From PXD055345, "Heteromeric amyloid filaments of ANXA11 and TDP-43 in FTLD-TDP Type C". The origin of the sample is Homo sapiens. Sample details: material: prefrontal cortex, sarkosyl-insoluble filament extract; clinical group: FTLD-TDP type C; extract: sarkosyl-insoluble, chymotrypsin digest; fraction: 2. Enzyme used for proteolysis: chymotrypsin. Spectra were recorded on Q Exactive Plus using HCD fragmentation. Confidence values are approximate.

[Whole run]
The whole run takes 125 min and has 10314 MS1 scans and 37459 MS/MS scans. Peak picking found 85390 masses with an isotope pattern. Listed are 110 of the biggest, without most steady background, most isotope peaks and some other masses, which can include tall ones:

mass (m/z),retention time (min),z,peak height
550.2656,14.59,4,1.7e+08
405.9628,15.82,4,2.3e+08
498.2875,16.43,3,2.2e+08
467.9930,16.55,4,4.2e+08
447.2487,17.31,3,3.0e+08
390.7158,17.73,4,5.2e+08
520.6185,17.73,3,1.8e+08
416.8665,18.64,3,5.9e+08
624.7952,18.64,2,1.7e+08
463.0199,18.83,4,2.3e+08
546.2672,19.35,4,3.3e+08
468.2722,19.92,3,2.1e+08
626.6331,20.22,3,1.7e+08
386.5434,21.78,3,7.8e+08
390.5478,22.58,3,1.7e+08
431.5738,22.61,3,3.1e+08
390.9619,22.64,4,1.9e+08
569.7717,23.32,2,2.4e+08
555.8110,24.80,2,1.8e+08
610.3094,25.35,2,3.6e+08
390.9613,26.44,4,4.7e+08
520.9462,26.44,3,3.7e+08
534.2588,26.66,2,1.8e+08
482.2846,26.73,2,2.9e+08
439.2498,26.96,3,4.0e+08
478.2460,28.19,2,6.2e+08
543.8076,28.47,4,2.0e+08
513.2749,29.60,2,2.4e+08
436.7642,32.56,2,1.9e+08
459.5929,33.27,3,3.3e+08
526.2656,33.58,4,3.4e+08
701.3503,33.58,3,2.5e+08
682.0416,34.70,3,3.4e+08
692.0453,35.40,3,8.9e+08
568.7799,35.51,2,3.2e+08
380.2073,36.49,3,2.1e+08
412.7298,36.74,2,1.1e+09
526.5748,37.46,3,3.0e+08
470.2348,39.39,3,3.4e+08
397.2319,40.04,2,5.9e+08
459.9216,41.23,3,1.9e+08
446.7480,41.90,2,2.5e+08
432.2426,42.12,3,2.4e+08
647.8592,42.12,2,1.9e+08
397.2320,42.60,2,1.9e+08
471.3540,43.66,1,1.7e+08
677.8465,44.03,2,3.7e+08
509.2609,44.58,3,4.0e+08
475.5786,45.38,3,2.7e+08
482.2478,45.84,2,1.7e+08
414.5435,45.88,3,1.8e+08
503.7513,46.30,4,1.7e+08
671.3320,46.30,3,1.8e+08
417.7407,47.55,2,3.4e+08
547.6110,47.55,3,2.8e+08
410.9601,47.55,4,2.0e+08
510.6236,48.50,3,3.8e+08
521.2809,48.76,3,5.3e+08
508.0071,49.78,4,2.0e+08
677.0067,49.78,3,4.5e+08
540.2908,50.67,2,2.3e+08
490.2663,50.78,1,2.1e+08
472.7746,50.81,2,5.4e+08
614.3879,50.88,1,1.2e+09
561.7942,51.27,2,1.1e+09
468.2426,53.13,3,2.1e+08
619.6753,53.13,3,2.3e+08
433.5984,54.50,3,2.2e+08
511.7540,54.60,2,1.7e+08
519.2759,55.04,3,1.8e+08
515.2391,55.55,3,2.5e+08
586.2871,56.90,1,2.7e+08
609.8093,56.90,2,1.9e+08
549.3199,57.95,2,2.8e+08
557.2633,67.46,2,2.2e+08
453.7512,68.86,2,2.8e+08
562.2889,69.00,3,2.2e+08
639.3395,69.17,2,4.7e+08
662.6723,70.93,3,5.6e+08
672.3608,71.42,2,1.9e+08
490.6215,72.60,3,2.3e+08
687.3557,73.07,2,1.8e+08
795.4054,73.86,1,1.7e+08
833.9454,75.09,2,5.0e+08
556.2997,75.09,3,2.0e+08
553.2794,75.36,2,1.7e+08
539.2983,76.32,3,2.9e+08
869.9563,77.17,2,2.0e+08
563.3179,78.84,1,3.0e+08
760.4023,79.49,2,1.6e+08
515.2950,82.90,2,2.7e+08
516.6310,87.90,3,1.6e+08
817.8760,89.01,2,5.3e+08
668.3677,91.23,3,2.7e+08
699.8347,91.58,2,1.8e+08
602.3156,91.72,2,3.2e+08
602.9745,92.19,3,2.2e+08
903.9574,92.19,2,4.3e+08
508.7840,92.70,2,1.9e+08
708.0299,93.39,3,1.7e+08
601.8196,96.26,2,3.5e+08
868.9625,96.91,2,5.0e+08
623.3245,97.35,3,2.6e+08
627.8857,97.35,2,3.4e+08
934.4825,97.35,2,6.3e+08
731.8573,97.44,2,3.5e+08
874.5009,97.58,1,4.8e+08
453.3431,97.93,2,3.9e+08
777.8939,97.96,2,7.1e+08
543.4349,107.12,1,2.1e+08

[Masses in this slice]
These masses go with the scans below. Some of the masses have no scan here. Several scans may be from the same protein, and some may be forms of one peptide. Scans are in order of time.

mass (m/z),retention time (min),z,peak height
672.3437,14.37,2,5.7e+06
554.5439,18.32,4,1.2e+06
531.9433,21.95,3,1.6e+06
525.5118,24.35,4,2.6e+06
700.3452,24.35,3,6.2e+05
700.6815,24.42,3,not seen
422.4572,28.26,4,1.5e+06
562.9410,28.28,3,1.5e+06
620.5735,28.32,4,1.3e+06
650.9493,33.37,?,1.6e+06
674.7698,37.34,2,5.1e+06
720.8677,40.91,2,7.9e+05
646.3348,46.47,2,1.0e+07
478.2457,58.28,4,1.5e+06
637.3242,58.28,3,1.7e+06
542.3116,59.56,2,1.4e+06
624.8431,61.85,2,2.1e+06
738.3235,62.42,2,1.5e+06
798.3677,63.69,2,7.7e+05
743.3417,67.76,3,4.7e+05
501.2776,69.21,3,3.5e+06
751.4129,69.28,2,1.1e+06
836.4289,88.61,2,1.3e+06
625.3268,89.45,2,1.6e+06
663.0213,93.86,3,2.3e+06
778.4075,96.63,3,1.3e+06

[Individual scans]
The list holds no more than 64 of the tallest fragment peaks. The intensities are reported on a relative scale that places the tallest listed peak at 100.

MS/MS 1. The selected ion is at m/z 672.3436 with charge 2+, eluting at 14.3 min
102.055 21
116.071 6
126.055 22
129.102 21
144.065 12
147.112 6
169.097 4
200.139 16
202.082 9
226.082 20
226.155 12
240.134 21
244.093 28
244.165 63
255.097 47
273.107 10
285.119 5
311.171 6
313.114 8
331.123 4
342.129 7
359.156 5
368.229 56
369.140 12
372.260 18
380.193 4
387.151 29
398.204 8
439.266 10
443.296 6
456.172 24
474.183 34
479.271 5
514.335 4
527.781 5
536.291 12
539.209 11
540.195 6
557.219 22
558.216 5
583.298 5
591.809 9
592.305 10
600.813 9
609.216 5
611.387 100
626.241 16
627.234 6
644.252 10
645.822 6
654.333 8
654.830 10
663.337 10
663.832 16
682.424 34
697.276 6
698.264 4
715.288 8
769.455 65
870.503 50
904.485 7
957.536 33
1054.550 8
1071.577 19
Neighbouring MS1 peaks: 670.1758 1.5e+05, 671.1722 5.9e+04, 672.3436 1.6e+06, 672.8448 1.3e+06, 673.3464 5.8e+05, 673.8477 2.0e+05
Putative peptide: not identified

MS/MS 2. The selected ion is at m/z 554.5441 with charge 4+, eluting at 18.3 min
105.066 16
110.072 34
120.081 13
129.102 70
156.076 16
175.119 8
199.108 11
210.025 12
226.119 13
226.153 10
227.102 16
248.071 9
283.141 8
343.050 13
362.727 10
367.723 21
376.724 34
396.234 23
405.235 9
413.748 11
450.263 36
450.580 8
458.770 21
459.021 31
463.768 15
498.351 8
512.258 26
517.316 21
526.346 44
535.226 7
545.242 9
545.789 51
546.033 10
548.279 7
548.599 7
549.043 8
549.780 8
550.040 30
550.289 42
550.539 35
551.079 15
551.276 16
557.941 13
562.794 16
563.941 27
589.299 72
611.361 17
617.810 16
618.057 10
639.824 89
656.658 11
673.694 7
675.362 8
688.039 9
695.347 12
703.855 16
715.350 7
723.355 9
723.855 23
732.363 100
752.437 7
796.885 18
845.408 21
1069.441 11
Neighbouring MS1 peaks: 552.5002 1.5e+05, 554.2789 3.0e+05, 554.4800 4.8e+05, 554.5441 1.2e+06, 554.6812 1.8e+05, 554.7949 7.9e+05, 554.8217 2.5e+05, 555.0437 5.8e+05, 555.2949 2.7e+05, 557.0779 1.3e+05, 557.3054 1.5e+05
Putative peptide: RKLQPEGQTSGSSRADGVSVR (highly likely)
Protein: Liprin-alpha-3 (PPFIA3, O75145)
Peak labels:
175.119: y1
545.789: y11++
589.299: y12++
639.824: y13++
703.855: y14++
732.363: y15++
796.885: y16++
845.408: y17++
563.941: y17+++
526.346: b4
752.437: b6
376.724: b6++
405.235: b7++
723.355: y15-H2O++
723.855: y15-NH3++
367.723: b6-H2O++
396.234: b7-H2O++
498.351: a4
550.040: prec-H2O++++
550.289: prec-NH3++++
199.108: int(PE-CO)
226.119: int(QP)
227.102: int(PE)
550.539: prec-NH3++++ isotope

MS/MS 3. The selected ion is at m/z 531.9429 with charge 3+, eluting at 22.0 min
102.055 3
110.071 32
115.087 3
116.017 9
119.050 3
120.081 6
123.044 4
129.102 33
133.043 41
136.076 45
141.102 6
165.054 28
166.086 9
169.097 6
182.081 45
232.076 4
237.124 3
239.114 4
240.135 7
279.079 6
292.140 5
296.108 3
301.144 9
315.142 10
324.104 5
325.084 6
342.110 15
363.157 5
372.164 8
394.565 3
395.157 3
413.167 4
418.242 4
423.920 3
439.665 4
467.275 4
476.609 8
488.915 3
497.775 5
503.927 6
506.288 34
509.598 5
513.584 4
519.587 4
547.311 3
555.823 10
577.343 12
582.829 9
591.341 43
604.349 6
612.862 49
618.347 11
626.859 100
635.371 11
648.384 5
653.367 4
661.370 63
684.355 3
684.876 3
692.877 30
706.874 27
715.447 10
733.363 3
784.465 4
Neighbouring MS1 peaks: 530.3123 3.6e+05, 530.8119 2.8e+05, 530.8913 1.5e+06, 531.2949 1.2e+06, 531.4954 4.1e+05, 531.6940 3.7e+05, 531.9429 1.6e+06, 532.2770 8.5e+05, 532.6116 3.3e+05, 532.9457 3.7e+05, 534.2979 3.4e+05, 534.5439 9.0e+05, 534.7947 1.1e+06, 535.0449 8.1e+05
Putative peptide: KVVARREGDVAAC[Carbamidomethyl]Y (highly likely)
Protein: UDP-glucose 4-epimerase (GALE, Q14376)
Peak labels:
182.081: y1
342.110: y2
733.363: y13++
506.288: b9++
555.823: b10++
591.341: b11++
626.859: b12++
706.874: b13++
497.775: b9-NH3++
547.311: b10-NH3++
582.829: b11-NH3++
618.347: b12-NH3++
232.076: int(AC[Carbamidomethyl])
102.055: immonium E
133.043: immonium C(cam)
136.076: immonium Y

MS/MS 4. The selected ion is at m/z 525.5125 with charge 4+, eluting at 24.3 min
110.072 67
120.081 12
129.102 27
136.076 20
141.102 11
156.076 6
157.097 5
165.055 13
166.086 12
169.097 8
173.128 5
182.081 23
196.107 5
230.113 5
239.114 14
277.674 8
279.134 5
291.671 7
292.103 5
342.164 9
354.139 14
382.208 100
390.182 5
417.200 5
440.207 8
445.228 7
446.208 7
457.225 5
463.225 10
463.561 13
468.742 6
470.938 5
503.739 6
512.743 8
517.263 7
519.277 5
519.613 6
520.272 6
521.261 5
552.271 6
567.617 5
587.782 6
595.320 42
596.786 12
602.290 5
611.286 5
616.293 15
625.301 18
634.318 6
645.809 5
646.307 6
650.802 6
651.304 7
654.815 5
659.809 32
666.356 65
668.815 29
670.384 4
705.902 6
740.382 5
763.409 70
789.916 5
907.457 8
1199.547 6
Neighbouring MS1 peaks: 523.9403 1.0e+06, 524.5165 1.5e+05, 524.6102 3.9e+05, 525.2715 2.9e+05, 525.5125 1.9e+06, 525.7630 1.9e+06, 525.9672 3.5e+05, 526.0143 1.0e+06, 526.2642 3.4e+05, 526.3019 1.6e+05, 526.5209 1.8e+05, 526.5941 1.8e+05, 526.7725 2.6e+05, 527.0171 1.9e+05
Putative peptide: HTDSRKDSPPAGSPAGRSIY (almost certain)
Protein: E3 ubiquitin-protein ligase parkin (PRKN, O60260)
Peak labels:
182.081: y1
595.320: y5
666.356: y6
763.409: y7
382.208: y7++
907.457: y9
239.114: b2
354.139: b3
512.743: b9++
342.164: b9+++
596.786: b11++
625.301: b12++
417.200: b12+++
668.815: b13++
446.208: b13+++
602.290: b18+++
445.228: y9-H2O++
503.739: b9-H2O++
552.271: b10-H2O++
587.782: b11-H2O++
616.293: b12-H2O++
659.809: b13-H2O++
521.261: prec-NH3++++
141.102: int(PA-CO)
169.097: int(PA)
110.072: immonium H
136.076: immonium Y

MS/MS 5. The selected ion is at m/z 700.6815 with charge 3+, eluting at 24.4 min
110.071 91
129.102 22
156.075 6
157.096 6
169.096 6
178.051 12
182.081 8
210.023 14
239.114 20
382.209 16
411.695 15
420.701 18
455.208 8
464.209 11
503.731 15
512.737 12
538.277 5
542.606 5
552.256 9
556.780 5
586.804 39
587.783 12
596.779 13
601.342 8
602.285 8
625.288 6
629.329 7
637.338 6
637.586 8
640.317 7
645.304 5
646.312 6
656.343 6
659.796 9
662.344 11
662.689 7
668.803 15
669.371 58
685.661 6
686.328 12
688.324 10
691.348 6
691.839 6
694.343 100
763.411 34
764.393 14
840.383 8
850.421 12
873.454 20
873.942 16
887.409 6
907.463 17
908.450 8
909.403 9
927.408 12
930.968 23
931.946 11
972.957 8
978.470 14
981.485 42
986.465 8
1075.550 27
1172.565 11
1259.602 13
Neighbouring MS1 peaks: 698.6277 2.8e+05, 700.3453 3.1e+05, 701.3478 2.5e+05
Putative peptide: HTDSRKDSPPAGSPAGRSIY via the M+1 peak (almost certain)
Protein: E3 ubiquitin-protein ligase parkin (PRKN, O60260)
Peak labels:
182.081: y1
763.411: y7
382.209: y7++
907.463: y9
1075.550: y11
538.277: y11++
586.804: y12++
873.454: y17++
930.968: y18++
981.485: y19++
239.114: b2
840.383: b7
420.701: b7++
464.209: b8++
512.737: b9++
596.779: b11++
625.288: b12++
668.803: b13++
972.957: y19-NH3++
411.695: b7-H2O++
909.403: b8-H2O
455.208: b8-H2O++
503.731: b9-H2O++
552.256: b10-H2O++
587.783: b11-H2O++
850.421: b17-H2O++
694.343: prec-H2O+++
169.096: int(PA)
110.071: immonium H

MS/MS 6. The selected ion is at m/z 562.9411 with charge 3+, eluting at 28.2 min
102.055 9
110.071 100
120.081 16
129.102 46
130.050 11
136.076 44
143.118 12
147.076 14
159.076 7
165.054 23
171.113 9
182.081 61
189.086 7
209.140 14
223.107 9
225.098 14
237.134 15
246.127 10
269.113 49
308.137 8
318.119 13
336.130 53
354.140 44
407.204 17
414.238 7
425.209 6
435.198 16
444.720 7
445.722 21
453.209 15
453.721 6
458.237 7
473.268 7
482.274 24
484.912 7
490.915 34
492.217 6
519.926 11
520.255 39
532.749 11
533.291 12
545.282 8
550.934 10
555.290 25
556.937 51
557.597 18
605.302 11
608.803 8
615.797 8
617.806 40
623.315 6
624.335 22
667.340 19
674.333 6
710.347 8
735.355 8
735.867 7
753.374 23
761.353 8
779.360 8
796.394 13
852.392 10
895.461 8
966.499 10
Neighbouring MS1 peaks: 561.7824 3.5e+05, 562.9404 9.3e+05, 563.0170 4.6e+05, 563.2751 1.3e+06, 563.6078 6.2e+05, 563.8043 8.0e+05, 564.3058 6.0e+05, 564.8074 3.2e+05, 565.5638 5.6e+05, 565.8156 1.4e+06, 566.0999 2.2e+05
Putative peptide: ESHVGISSHEGKVASY (almost certain)
Protein: 1,4-alpha-glucan-branching enzyme (GBE1, Q04446)
Peak labels:
182.081: y1
269.113: y2
624.335: y6
753.374: y7
445.722: y8++
532.749: y10++
617.806: y12++
667.340: y13++
735.867: y14++
490.915: y14+++
519.926: y15+++
354.140: b3
453.209: b4
623.315: b6
710.347: b7
674.333: b13++
608.803: y12-H2O++
336.130: b3-H2O
435.198: b4-H2O
492.217: b5-H2O
605.302: b6-H2O
779.360: b8-H2O
615.797: b12-H2O++
102.055: a1
189.086: a2
556.937: prec-H2O+++
143.118: int(GI-CO)
159.076: int(AS)
171.113: int(GI)
209.140: int(HV-CO)
225.098: int(SH)
237.134: int(HV)
110.071: immonium H
136.076: immonium Y

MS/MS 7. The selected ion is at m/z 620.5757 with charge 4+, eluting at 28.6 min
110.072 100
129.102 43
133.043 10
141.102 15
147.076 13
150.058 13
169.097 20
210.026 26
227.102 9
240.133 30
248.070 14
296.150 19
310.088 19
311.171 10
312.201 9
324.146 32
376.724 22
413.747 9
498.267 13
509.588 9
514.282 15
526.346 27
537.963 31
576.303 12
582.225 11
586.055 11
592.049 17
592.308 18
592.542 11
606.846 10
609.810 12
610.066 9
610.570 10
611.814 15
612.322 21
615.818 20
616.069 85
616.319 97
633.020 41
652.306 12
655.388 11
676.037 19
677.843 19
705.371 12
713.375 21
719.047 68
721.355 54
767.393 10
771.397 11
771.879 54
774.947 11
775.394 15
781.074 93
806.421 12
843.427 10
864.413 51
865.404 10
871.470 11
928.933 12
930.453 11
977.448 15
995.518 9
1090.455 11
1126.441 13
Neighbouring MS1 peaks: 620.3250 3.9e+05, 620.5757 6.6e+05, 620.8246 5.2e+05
Compared with scan 2, this peptide measures about 264.13 Da heavier. The peaks in common include scan 2's b4 and b6++. Shifted by that mass, divided by the ion's charge: scan 2's y11++ to 677.843 (y13++ here), y12++ to 721.355 (y14++ here), y13++ to 771.879 (y15++ here), y15++ to 864.413 (y17++ here), y16++ to 928.933 (y18++ here).
Putative peptide: RKLQPEGQTSGSSRADGVSVRTY (highly likely)
Protein: Liprin-alpha-3 (PPFIA3, O75145)
Peak labels:
677.843: y13++
721.355: y14++
771.879: y15++
864.413: y17++
928.933: y18++
977.448: y19++
526.346: b4
312.201: b5++
376.724: b6++
616.069: prec-H2O++++
616.319: prec-NH3++++

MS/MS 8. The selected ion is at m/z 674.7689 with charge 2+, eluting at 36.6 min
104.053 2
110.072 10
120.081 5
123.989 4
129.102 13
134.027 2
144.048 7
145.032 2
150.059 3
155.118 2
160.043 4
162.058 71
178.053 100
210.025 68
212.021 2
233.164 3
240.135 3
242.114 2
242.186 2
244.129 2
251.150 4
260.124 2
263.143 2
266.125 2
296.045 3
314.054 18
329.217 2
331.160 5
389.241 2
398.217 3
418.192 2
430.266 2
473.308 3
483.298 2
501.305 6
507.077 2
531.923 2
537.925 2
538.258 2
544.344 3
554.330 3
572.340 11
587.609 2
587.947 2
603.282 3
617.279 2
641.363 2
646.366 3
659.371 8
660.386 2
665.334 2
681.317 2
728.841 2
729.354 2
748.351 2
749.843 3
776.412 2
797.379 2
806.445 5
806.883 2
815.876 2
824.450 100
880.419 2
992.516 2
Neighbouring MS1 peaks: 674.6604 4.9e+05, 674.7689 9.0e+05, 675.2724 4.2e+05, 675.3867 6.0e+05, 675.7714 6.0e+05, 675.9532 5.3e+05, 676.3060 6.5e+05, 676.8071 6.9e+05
Putative peptide: not identified

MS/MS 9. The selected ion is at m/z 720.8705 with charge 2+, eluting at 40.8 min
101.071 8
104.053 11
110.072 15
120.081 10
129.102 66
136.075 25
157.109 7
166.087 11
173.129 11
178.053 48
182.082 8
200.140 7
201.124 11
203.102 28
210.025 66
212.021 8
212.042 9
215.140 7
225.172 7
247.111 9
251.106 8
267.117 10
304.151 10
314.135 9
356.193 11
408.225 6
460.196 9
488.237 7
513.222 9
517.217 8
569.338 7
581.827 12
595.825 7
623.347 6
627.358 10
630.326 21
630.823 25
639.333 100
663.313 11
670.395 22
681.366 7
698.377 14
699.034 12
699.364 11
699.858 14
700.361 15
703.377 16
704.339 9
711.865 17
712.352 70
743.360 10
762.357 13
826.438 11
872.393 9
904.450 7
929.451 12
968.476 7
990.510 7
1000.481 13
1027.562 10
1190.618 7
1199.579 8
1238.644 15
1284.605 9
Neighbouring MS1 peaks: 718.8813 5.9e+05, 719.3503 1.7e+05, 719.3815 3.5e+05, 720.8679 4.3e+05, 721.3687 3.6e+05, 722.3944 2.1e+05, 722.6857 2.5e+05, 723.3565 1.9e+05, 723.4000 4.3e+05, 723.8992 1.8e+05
Putative peptide: RILGEEQYNRY (about even)
Protein: E3 ubiquitin-protein ligase parkin (PRKN, O60260), if the peptide is right
Peak labels:
182.082: y1
743.360: y5
872.393: y6
1284.605: y10
569.338: b5
698.377: b6
826.438: b7
630.326: b10++
681.366: b6-NH3
711.865: prec-H2O++
712.352: prec-NH3++
101.071: immonium Q
136.075: immonium Y
630.823: b10++ isotope

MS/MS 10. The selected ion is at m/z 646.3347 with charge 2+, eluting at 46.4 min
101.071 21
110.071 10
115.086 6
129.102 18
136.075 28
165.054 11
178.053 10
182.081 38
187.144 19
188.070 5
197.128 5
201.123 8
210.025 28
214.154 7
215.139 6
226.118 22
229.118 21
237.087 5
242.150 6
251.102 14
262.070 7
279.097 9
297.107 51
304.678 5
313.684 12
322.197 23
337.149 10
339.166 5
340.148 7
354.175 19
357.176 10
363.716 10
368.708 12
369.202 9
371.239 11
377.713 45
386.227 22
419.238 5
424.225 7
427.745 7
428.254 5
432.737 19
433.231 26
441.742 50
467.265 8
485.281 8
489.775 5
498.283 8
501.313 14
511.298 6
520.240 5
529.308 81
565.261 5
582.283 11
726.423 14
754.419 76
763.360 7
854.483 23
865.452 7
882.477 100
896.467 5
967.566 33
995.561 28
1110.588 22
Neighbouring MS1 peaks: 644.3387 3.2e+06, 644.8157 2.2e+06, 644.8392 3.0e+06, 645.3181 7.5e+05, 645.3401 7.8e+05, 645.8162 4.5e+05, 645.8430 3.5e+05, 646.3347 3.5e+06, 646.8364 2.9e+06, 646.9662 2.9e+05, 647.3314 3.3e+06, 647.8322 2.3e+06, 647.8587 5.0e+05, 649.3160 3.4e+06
Putative peptide: TIRGTPQQIDY (almost certain)
Protein: Far upstream element-binding protein 1 (FUBP1, Q96AE4)
Peak labels:
182.081: y1
297.107: y2
763.360: y6
215.139: b2
371.239: b3
529.308: b5
313.684: b6++
754.419: b7
377.713: b7++
882.477: b8
441.742: b8++
995.561: b9
498.283: b9++
1110.588: b10
279.097: y2-H2O
520.240: y4-H2O
197.128: b2-H2O
511.298: b5-H2O
304.678: b6-H2O++
368.708: b7-H2O++
369.202: b7-NH3++
865.452: b8-NH3
432.737: b8-H2O++
433.231: b8-NH3++
489.775: b9-NH3++
187.144: a2
501.313: a5
726.423: a7
854.483: a8
967.566: a9
201.123: int(ID-CO)
214.154: int(QI-CO)
226.118: int(PQ)
229.118: int(ID)
242.150: int(QI)
354.175: int(PQQ)
357.176: int(QID)
582.283: int(PQQID)
101.071: immonium Q
136.075: immonium Y

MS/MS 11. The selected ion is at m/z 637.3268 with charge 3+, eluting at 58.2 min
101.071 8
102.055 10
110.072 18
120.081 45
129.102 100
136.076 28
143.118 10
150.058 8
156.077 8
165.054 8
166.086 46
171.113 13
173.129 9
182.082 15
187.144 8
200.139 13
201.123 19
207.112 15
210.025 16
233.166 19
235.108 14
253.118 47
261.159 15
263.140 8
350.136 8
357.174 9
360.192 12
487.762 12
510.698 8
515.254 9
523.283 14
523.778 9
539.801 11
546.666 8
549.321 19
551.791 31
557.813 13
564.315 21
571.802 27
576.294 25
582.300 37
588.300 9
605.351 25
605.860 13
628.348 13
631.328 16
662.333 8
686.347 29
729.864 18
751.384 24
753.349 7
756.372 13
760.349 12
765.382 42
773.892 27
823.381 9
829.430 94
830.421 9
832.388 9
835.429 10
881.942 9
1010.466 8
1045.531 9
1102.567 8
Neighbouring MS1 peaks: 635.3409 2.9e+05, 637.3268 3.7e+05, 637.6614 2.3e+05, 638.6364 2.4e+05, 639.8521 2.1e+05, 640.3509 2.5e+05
Putative peptide: ISLGTDRRLDEDSAKSF (almost certain)
Protein: Liprin-alpha-3 (PPFIA3, O75145)
Peak labels:
166.086: y1
253.118: y2
662.333: y11++
201.123: b2
564.315: b10++
686.347: b12++
729.864: b13++
765.382: b14++
829.430: b15++
235.108: y2-H2O
756.372: b14-H2O++
173.129: a2
631.328: prec-H2O+++
102.055: immonium E
120.081: immonium F

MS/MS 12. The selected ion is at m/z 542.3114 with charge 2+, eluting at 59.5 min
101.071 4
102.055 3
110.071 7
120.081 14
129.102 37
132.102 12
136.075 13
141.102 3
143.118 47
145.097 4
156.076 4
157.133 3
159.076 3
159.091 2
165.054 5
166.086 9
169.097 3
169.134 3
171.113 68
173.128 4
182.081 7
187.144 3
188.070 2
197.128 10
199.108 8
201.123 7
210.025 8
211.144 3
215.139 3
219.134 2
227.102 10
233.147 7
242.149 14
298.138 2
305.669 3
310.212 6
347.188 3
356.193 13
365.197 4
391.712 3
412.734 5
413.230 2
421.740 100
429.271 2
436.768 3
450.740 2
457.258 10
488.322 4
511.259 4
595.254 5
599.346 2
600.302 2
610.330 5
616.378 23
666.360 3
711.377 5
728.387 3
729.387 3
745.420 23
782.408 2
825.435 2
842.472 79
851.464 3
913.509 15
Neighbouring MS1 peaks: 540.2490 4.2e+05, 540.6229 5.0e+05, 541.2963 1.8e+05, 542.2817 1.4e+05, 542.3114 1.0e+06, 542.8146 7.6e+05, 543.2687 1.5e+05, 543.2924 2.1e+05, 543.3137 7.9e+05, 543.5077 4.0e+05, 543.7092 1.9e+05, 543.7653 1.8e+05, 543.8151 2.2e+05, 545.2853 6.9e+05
Putative peptide: GLAPEQRVTL (almost certain)
Protein: Peroxisomal succinyl-coenzyme A thioesterase (ACOT4, Q8N9L9)
Peak labels:
132.102: y1
233.147: y2
488.322: y4
616.378: y5
745.420: y6
842.472: y7
421.740: y7++
913.509: y8
457.258: y8++
171.113: b2
242.149: b3
215.139: y2-H2O
599.346: y5-NH3
728.387: y6-NH3
412.734: y7-H2O++
413.230: y7-NH3++
143.118: a2
141.102: int(AP-CO)
169.097: int(AP)
173.128: int(VT-CO)
199.108: int(PE-CO)
201.123: int(VT)
227.102: int(PE)
298.138: int(APE)
511.259: int(PEQR)
610.330: int(PEQRV)
711.377: int(PEQRVT)
101.071: immonium Q
102.055: immonium E

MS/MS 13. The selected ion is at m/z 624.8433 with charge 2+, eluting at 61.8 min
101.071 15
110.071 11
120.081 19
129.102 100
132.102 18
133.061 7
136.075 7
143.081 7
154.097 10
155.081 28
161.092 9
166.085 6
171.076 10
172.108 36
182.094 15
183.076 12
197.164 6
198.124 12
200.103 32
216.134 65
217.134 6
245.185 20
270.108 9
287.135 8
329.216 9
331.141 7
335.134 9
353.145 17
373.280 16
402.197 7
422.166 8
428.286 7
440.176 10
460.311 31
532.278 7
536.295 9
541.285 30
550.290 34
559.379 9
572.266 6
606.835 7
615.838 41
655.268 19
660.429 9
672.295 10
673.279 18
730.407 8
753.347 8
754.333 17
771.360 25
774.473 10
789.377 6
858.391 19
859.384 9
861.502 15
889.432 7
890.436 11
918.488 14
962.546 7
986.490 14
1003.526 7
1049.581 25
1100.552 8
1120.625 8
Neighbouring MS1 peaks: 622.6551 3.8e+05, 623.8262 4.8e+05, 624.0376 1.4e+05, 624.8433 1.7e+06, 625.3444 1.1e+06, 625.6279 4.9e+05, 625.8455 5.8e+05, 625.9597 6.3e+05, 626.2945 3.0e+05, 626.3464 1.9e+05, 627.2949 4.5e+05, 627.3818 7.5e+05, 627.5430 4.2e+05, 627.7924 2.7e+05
Putative peptide: QASTSNTVSKLL (almost certain)
Protein: Caveolae-associated protein 2 (CAVIN2, O95810)
Peak labels:
132.102: y1
245.185: y2
373.280: y3
460.311: y4
559.379: y5
660.429: y6
774.473: y7
861.502: y8
962.546: y9
1049.581: y10
1120.625: y11
200.103: b2
287.135: b3
789.377: b8
182.094: b2-H2O
183.076: b2-NH3
270.108: b3-NH3
672.295: b7-H2O
673.279: b7-NH3
771.360: b8-H2O
858.391: b9-H2O
859.384: b9-NH3
986.490: b10-H2O
1100.552: b11-NH3
550.290: b11-H2O++
101.071: a1
172.108: a2
615.838: prec-H2O++
198.124: int(SK-H2O)
216.134: int(SK)
329.216: int(SKL)
402.197: int(SNTV)
428.286: int(VSKL)

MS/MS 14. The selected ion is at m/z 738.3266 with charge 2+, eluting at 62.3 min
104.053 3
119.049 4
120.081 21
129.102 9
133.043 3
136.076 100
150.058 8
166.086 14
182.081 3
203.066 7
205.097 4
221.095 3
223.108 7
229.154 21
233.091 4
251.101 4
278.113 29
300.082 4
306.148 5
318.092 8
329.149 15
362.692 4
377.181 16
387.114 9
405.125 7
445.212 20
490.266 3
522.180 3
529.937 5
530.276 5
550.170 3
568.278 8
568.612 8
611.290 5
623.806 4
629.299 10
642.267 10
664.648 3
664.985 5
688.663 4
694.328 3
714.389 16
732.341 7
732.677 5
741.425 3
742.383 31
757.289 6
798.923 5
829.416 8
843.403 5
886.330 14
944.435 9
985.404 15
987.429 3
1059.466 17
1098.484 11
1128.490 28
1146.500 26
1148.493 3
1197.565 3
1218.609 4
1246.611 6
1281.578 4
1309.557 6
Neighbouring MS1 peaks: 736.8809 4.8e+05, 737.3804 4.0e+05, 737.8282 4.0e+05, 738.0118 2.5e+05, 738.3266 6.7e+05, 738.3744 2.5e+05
Putative peptide: none found

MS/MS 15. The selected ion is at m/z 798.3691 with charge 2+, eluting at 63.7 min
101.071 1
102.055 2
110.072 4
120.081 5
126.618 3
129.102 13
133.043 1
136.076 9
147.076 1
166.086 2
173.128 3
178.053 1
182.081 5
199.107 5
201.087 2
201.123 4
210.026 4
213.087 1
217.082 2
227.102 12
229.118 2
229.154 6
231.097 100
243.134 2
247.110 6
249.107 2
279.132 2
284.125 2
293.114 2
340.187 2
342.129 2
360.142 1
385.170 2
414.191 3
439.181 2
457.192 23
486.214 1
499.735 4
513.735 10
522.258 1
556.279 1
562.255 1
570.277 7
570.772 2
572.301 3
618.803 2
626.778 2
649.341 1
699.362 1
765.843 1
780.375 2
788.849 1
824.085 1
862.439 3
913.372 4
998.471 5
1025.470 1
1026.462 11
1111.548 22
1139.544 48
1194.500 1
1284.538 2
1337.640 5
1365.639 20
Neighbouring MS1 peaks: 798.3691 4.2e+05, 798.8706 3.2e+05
Putative peptide: C[Carbamidomethyl]PRPGC[Carbamidomethyl]GAGLLPEPD (highly likely)
Protein: E3 ubiquitin-protein ligase parkin (PRKN, O60260)
Peak labels:
231.097: y2
360.142: y3
457.192: y4
570.277: y5
414.191: b3
913.372: b9
1026.462: b10
513.735: b10++
1139.544: b11
618.803: b12++
1365.639: b13
213.087: y2-H2O
342.129: y3-H2O
439.181: y4-H2O
133.043: a1
998.471: a10
1111.548: a11
1337.640: a13
199.107: int(PE-CO)
227.102: int(PE)
340.187: int(LPE)
102.055: immonium E

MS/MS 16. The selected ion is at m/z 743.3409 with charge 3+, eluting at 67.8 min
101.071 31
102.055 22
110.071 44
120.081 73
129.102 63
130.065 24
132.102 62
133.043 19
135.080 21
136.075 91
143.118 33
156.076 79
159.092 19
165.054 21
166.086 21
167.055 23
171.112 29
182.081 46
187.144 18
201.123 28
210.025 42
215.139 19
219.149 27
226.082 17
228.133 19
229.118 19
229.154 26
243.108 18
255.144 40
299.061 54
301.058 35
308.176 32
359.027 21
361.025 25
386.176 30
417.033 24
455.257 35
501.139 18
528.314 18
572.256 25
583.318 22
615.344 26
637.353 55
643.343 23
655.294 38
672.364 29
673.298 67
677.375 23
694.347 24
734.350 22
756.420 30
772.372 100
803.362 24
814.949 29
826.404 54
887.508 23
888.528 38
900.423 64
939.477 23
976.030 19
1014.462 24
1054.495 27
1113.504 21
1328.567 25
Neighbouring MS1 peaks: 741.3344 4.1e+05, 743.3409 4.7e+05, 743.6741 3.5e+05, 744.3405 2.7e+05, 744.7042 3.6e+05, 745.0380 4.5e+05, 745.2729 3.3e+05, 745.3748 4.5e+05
Putative peptide: RNDWTVQNC[Carbamidomethyl]DLDQQSIVH (almost certain)
Protein: E3 ubiquitin-protein ligase parkin (PRKN, O60260)
Peak labels:
156.076: y1
255.144: y2
455.257: y4
228.133: y4++
583.318: y5
826.404: y7
939.477: y8
1328.567: y11
386.176: b3
572.256: b4
673.298: b5
772.372: b6
900.423: b7
1014.462: b8
694.347: y6-NH3
655.294: b5-H2O
101.071: immonium Q
110.071: immonium H
133.043: immonium C(cam)
159.092: immonium W

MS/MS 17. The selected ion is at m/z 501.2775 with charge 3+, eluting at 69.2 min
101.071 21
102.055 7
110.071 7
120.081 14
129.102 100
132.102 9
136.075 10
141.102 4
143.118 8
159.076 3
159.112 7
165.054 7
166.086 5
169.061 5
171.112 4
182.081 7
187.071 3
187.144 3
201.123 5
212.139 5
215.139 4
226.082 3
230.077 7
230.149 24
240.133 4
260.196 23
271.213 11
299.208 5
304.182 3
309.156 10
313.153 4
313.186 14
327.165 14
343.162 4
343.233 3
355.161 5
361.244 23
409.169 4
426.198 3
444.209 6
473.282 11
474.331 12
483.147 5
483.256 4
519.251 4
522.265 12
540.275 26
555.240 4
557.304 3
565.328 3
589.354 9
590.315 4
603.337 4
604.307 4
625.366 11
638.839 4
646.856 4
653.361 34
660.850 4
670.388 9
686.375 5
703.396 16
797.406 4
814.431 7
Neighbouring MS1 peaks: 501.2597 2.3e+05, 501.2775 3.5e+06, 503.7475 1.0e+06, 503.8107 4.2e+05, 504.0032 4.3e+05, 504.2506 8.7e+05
Putative peptide: EGSVKGIQNDLTKL (almost certain)
Protein: Caveolae-associated protein 2 (CAVIN2, O95810)
Peak labels:
132.102: y1
260.196: y2
361.244: y3
474.331: y4
589.354: y5
703.396: y6
565.328: y10++
187.071: b2
343.233: y3-H2O
686.375: y6-NH3
814.431: y7-NH3
169.061: b2-H2O
355.161: b4-H2O
483.256: b5-H2O
540.275: b6-H2O
653.361: b7-H2O
102.055: a1
159.076: a2
299.208: int(KGI)
343.162: int(NDL)
444.209: int(NDLT)
101.071: immonium Q

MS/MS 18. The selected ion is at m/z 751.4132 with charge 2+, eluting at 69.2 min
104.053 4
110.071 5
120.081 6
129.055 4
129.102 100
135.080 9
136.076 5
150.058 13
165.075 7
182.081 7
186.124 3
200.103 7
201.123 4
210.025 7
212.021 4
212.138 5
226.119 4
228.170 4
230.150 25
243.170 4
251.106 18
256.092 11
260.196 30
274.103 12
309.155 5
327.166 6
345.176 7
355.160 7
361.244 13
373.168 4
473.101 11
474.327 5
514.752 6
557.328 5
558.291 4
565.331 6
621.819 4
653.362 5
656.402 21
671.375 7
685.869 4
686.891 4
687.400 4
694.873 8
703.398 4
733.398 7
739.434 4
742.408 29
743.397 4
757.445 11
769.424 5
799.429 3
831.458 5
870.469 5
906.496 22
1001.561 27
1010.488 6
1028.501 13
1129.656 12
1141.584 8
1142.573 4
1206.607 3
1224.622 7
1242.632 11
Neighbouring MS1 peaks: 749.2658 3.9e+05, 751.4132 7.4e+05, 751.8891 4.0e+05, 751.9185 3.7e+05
The same neutral mass as scan 17, in a different charge state and at about the same time. Shared peaks include scan 17's y2, y3, y4, y6 and y10++.
Putative peptide: EGSVKGIQNDLTKL (almost certain)
Protein: Caveolae-associated protein 2 (CAVIN2, O95810)
Peak labels:
260.196: y2
361.244: y3
474.327: y4
703.398: y6
831.458: y7
1001.561: y9
1129.656: y10
565.331: y10++
686.891: y13++
274.103: b3
373.168: b4
558.291: b6
671.375: b7
799.429: b8
1028.501: b10
514.752: b10++
1141.584: b11
1242.632: b12
621.819: b12++
685.869: b13++
243.170: y2-NH3
256.092: b3-H2O
355.160: b4-H2O
653.362: b7-H2O
1010.488: b10-H2O
1224.622: b12-H2O
345.176: a4
742.408: prec-H2O++
186.124: int(KG)
212.138: int(TK-H2O)
228.170: int(VK)
230.150: int(TK)

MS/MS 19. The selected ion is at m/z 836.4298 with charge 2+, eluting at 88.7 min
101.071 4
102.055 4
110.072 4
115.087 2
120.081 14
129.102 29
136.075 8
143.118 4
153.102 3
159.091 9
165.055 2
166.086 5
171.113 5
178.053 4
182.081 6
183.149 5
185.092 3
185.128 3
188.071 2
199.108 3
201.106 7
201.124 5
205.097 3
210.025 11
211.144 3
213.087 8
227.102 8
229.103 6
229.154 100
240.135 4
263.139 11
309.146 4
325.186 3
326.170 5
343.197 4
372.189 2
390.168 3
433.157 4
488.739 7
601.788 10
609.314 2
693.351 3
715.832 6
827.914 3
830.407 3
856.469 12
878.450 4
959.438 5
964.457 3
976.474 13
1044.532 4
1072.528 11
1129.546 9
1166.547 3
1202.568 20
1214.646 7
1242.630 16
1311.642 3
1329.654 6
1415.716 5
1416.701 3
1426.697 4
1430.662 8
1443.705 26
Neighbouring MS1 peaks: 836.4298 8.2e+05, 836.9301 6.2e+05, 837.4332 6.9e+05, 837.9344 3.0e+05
Putative peptide: SDTEIQREIGISNPL (almost certain)
Protein: Liprin-alpha-3 (PPFIA3, O75145) (or a close relative)
Peak labels:
229.154: y2
343.197: y3
433.157: b4
830.407: b7
959.438: b8
1072.528: b9
1129.546: b10
1242.630: b11
1329.654: b12
1443.705: b13
211.144: y2-H2O
325.186: y3-H2O
326.170: y3-NH3
1311.642: b12-H2O
1044.532: a9
1415.716: a13
827.914: prec-NH3++
372.189: int(GISN)
101.071: immonium Q
102.055: immonium E

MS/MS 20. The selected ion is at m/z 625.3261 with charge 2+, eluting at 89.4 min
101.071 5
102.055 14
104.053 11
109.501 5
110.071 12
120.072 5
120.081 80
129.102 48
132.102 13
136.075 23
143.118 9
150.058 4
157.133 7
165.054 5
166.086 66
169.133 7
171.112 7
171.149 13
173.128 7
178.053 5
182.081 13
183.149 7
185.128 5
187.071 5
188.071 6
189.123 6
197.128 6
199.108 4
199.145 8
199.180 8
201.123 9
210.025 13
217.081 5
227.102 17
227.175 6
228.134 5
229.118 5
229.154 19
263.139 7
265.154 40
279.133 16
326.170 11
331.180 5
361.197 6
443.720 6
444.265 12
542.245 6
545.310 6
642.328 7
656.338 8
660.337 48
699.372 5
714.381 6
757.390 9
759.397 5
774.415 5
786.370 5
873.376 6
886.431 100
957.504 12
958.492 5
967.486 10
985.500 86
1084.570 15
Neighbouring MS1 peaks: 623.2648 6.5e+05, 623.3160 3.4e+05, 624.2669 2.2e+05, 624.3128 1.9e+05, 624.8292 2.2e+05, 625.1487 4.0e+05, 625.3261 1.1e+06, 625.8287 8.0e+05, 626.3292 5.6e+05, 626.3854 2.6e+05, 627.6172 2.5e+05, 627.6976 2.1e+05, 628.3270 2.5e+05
Putative peptide: KAMITDPEVVF (almost certain)
Protein: Intermembrane lipid transfer protein VPS13C (VPS13C, Q709C8)
Peak labels:
166.086: y1
265.154: y2
331.180: b3
444.265: b4
545.310: b5
660.337: b6
757.390: b7
886.431: b8
443.720: b8++
985.500: b9
1084.570: b10
642.328: b6-H2O
967.486: b9-H2O
957.504: a9
171.149: int(VV-CO)
199.108: int(PE-CO)
199.145: int(VV)
201.123: int(EV-CO)
217.081: int(TD)
227.102: int(PE)
229.118: int(EV)
326.170: int(PEV)
102.055: immonium E
104.053: immonium M
120.081: immonium F

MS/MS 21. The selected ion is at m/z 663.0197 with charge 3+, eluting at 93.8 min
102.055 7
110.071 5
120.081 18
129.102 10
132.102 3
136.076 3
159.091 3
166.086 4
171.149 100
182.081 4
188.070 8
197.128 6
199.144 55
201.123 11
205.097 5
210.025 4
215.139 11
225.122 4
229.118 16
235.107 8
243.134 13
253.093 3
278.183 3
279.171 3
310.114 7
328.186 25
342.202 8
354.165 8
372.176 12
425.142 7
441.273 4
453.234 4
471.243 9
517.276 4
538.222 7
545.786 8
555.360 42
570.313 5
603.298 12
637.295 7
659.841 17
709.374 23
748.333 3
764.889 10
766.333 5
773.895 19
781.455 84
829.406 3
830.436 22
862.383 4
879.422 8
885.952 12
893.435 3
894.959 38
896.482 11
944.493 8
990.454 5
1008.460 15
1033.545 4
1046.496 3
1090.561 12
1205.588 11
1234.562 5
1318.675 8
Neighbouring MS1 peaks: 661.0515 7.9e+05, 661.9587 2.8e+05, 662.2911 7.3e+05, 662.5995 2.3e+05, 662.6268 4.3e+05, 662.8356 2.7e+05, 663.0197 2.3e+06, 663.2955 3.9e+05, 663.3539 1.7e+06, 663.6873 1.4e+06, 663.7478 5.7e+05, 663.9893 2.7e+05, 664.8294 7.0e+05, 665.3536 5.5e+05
Putative peptide: VVELEVLDGHDPEPGRLL (almost certain)
Protein: Peroxisomal succinyl-coenzyme A thioesterase (ACOT4, Q8N9L9)
Peak labels:
132.102: y1
555.360: y5
278.183: y5++
781.455: y7
896.482: y8
1033.545: y9
517.276: y9++
1090.561: y10
545.786: y10++
1205.588: y11
603.298: y11++
1318.675: y12
659.841: y12++
709.374: y13++
773.895: y14++
830.436: y15++
894.959: y16++
944.493: y17++
199.144: b2
328.186: b3
441.273: b4
570.313: b5
764.889: y14-H2O++
885.952: y16-H2O++
171.149: a2
201.123: int(VE-CO)
215.139: int(EL-CO)
225.122: int(EL-H2O)
229.118: int(VE)
243.134: int(EL)
253.093: int(HD)
310.114: int(DGH)
342.202: int(VEL)
354.165: int(ELE-H2O)
372.176: int(ELE)
425.142: int(DGHD)
471.243: int(VELE)
102.055: immonium E
110.071: immonium H

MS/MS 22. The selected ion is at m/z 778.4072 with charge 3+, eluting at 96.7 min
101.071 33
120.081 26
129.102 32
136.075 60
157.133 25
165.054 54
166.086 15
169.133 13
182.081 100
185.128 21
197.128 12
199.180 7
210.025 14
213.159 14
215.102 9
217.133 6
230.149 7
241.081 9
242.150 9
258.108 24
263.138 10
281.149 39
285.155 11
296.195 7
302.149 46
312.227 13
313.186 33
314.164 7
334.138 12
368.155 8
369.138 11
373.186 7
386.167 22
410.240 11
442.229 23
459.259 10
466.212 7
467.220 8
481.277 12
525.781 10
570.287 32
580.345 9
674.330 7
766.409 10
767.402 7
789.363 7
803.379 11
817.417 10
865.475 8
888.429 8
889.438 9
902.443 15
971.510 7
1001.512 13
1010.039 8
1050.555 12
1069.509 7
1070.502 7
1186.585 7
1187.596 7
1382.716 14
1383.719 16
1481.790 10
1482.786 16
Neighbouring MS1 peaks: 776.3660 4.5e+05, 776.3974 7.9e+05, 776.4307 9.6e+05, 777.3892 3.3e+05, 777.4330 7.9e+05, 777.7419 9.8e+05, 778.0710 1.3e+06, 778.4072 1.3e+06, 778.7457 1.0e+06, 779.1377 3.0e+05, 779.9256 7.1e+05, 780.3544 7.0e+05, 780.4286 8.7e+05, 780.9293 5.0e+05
Putative peptide: ALQEQPVVNAVIDDTTKEVVY via the M+2 peak (almost certain)
Protein: Dihydrolipoyllysine-residue succinyltransferase component of 2-oxoglutarate dehydrogenase complex, mitochondrial (DLST, P36957)
Peak labels:
182.081: y1
281.149: y2
1069.509: y9
185.128: b2
313.186: b3
442.229: b4
570.287: b5
766.409: b7
865.475: b8
1050.555: b10
263.138: y2-H2O
1001.512: y18-NH3++
157.133: a2
285.155: int(VNA)
296.195: int(PVV)
368.155: int(QEQ-H2O)
386.167: int(QEQ)
410.240: int(PVVN)
481.277: int(PVVNA)
580.345: int(PVVNAV)
101.071: immonium Q
136.075: immonium Y

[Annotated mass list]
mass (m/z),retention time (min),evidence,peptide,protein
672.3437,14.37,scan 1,no label,-
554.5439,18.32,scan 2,RKLQPEGQTSGSSRADGVSVR,PPFIA3
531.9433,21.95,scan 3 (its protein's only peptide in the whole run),KVVARREGDVAAC[Carbamidomethyl]Y,GALE (rests on one peptide)
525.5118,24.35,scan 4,HTDSRKDSPPAGSPAGRSIY,PRKN
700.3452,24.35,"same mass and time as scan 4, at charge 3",HTDSRKDSPPAGSPAGRSIY,PRKN
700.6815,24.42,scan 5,HTDSRKDSPPAGSPAGRSIY via the M+1 peak,PRKN
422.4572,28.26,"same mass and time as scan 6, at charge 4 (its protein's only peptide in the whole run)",ESHVGISSHEGKVASY,GBE1 (rests on one peptide)
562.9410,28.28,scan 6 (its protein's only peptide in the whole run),ESHVGISSHEGKVASY,GBE1 (rests on one peptide)
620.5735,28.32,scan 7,RKLQPEGQTSGSSRADGVSVRTY,PPFIA3
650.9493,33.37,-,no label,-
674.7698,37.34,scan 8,no label,-
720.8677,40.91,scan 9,RILGEEQYNRY (uncertain),"PRKN, if the peptide is right"
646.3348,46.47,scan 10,TIRGTPQQIDY,FUBP1
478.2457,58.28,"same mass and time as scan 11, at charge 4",ISLGTDRRLDEDSAKSF,PPFIA3
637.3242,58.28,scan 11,ISLGTDRRLDEDSAKSF,PPFIA3
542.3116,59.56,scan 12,GLAPEQRVTL,ACOT4
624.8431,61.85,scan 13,QASTSNTVSKLL,CAVIN2
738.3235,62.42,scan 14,no label,-
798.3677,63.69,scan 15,C[Carbamidomethyl]PRPGC[Carbamidomethyl]GAGLLPEPD,PRKN
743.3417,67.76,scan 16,RNDWTVQNC[Carbamidomethyl]DLDQQSIVH,PRKN
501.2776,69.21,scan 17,EGSVKGIQNDLTKL,CAVIN2
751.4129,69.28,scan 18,EGSVKGIQNDLTKL,CAVIN2
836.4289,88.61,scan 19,SDTEIQREIGISNPL,PPFIA3 (or a close relative)
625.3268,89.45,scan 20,KAMITDPEVVF,VPS13C
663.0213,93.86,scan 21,VVELEVLDGHDPEPGRLL,ACOT4
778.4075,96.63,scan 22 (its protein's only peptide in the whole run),ALQEQPVVNAVIDDTTKEVVY via the M+2 peak,DLST (rests on one peptide)

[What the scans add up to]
- Scans 2, 7, 11 and 19: 4 peptides of Liprin-alpha-3 (PPFIA3, O75145). These scans cover residues 875-889, 1108-1124 and 1170-1192 of its 1194 residues. 1 of the peptides could also come from a close relative.
- Scans 4, 5, 15 and 16: 3 peptides of E3 ubiquitin-protein ligase parkin (PRKN, O60260). These scans cover residues 51-68, 124-143 and 332-346 of its 465 residues. Scan 9 may belong here too.
- Scans 12 and 21: 2 peptides of Peroxisomal succinyl-coenzyme A thioesterase (ACOT4, Q8N9L9). These scans cover residues 25-34 and 103-120 of its 421 residues.
- Scans 13, 17 and 18: 2 peptides of Caveolae-associated protein 2 (CAVIN2, O95810). These scans cover residues 87-100 and 104-115 of its 425 residues.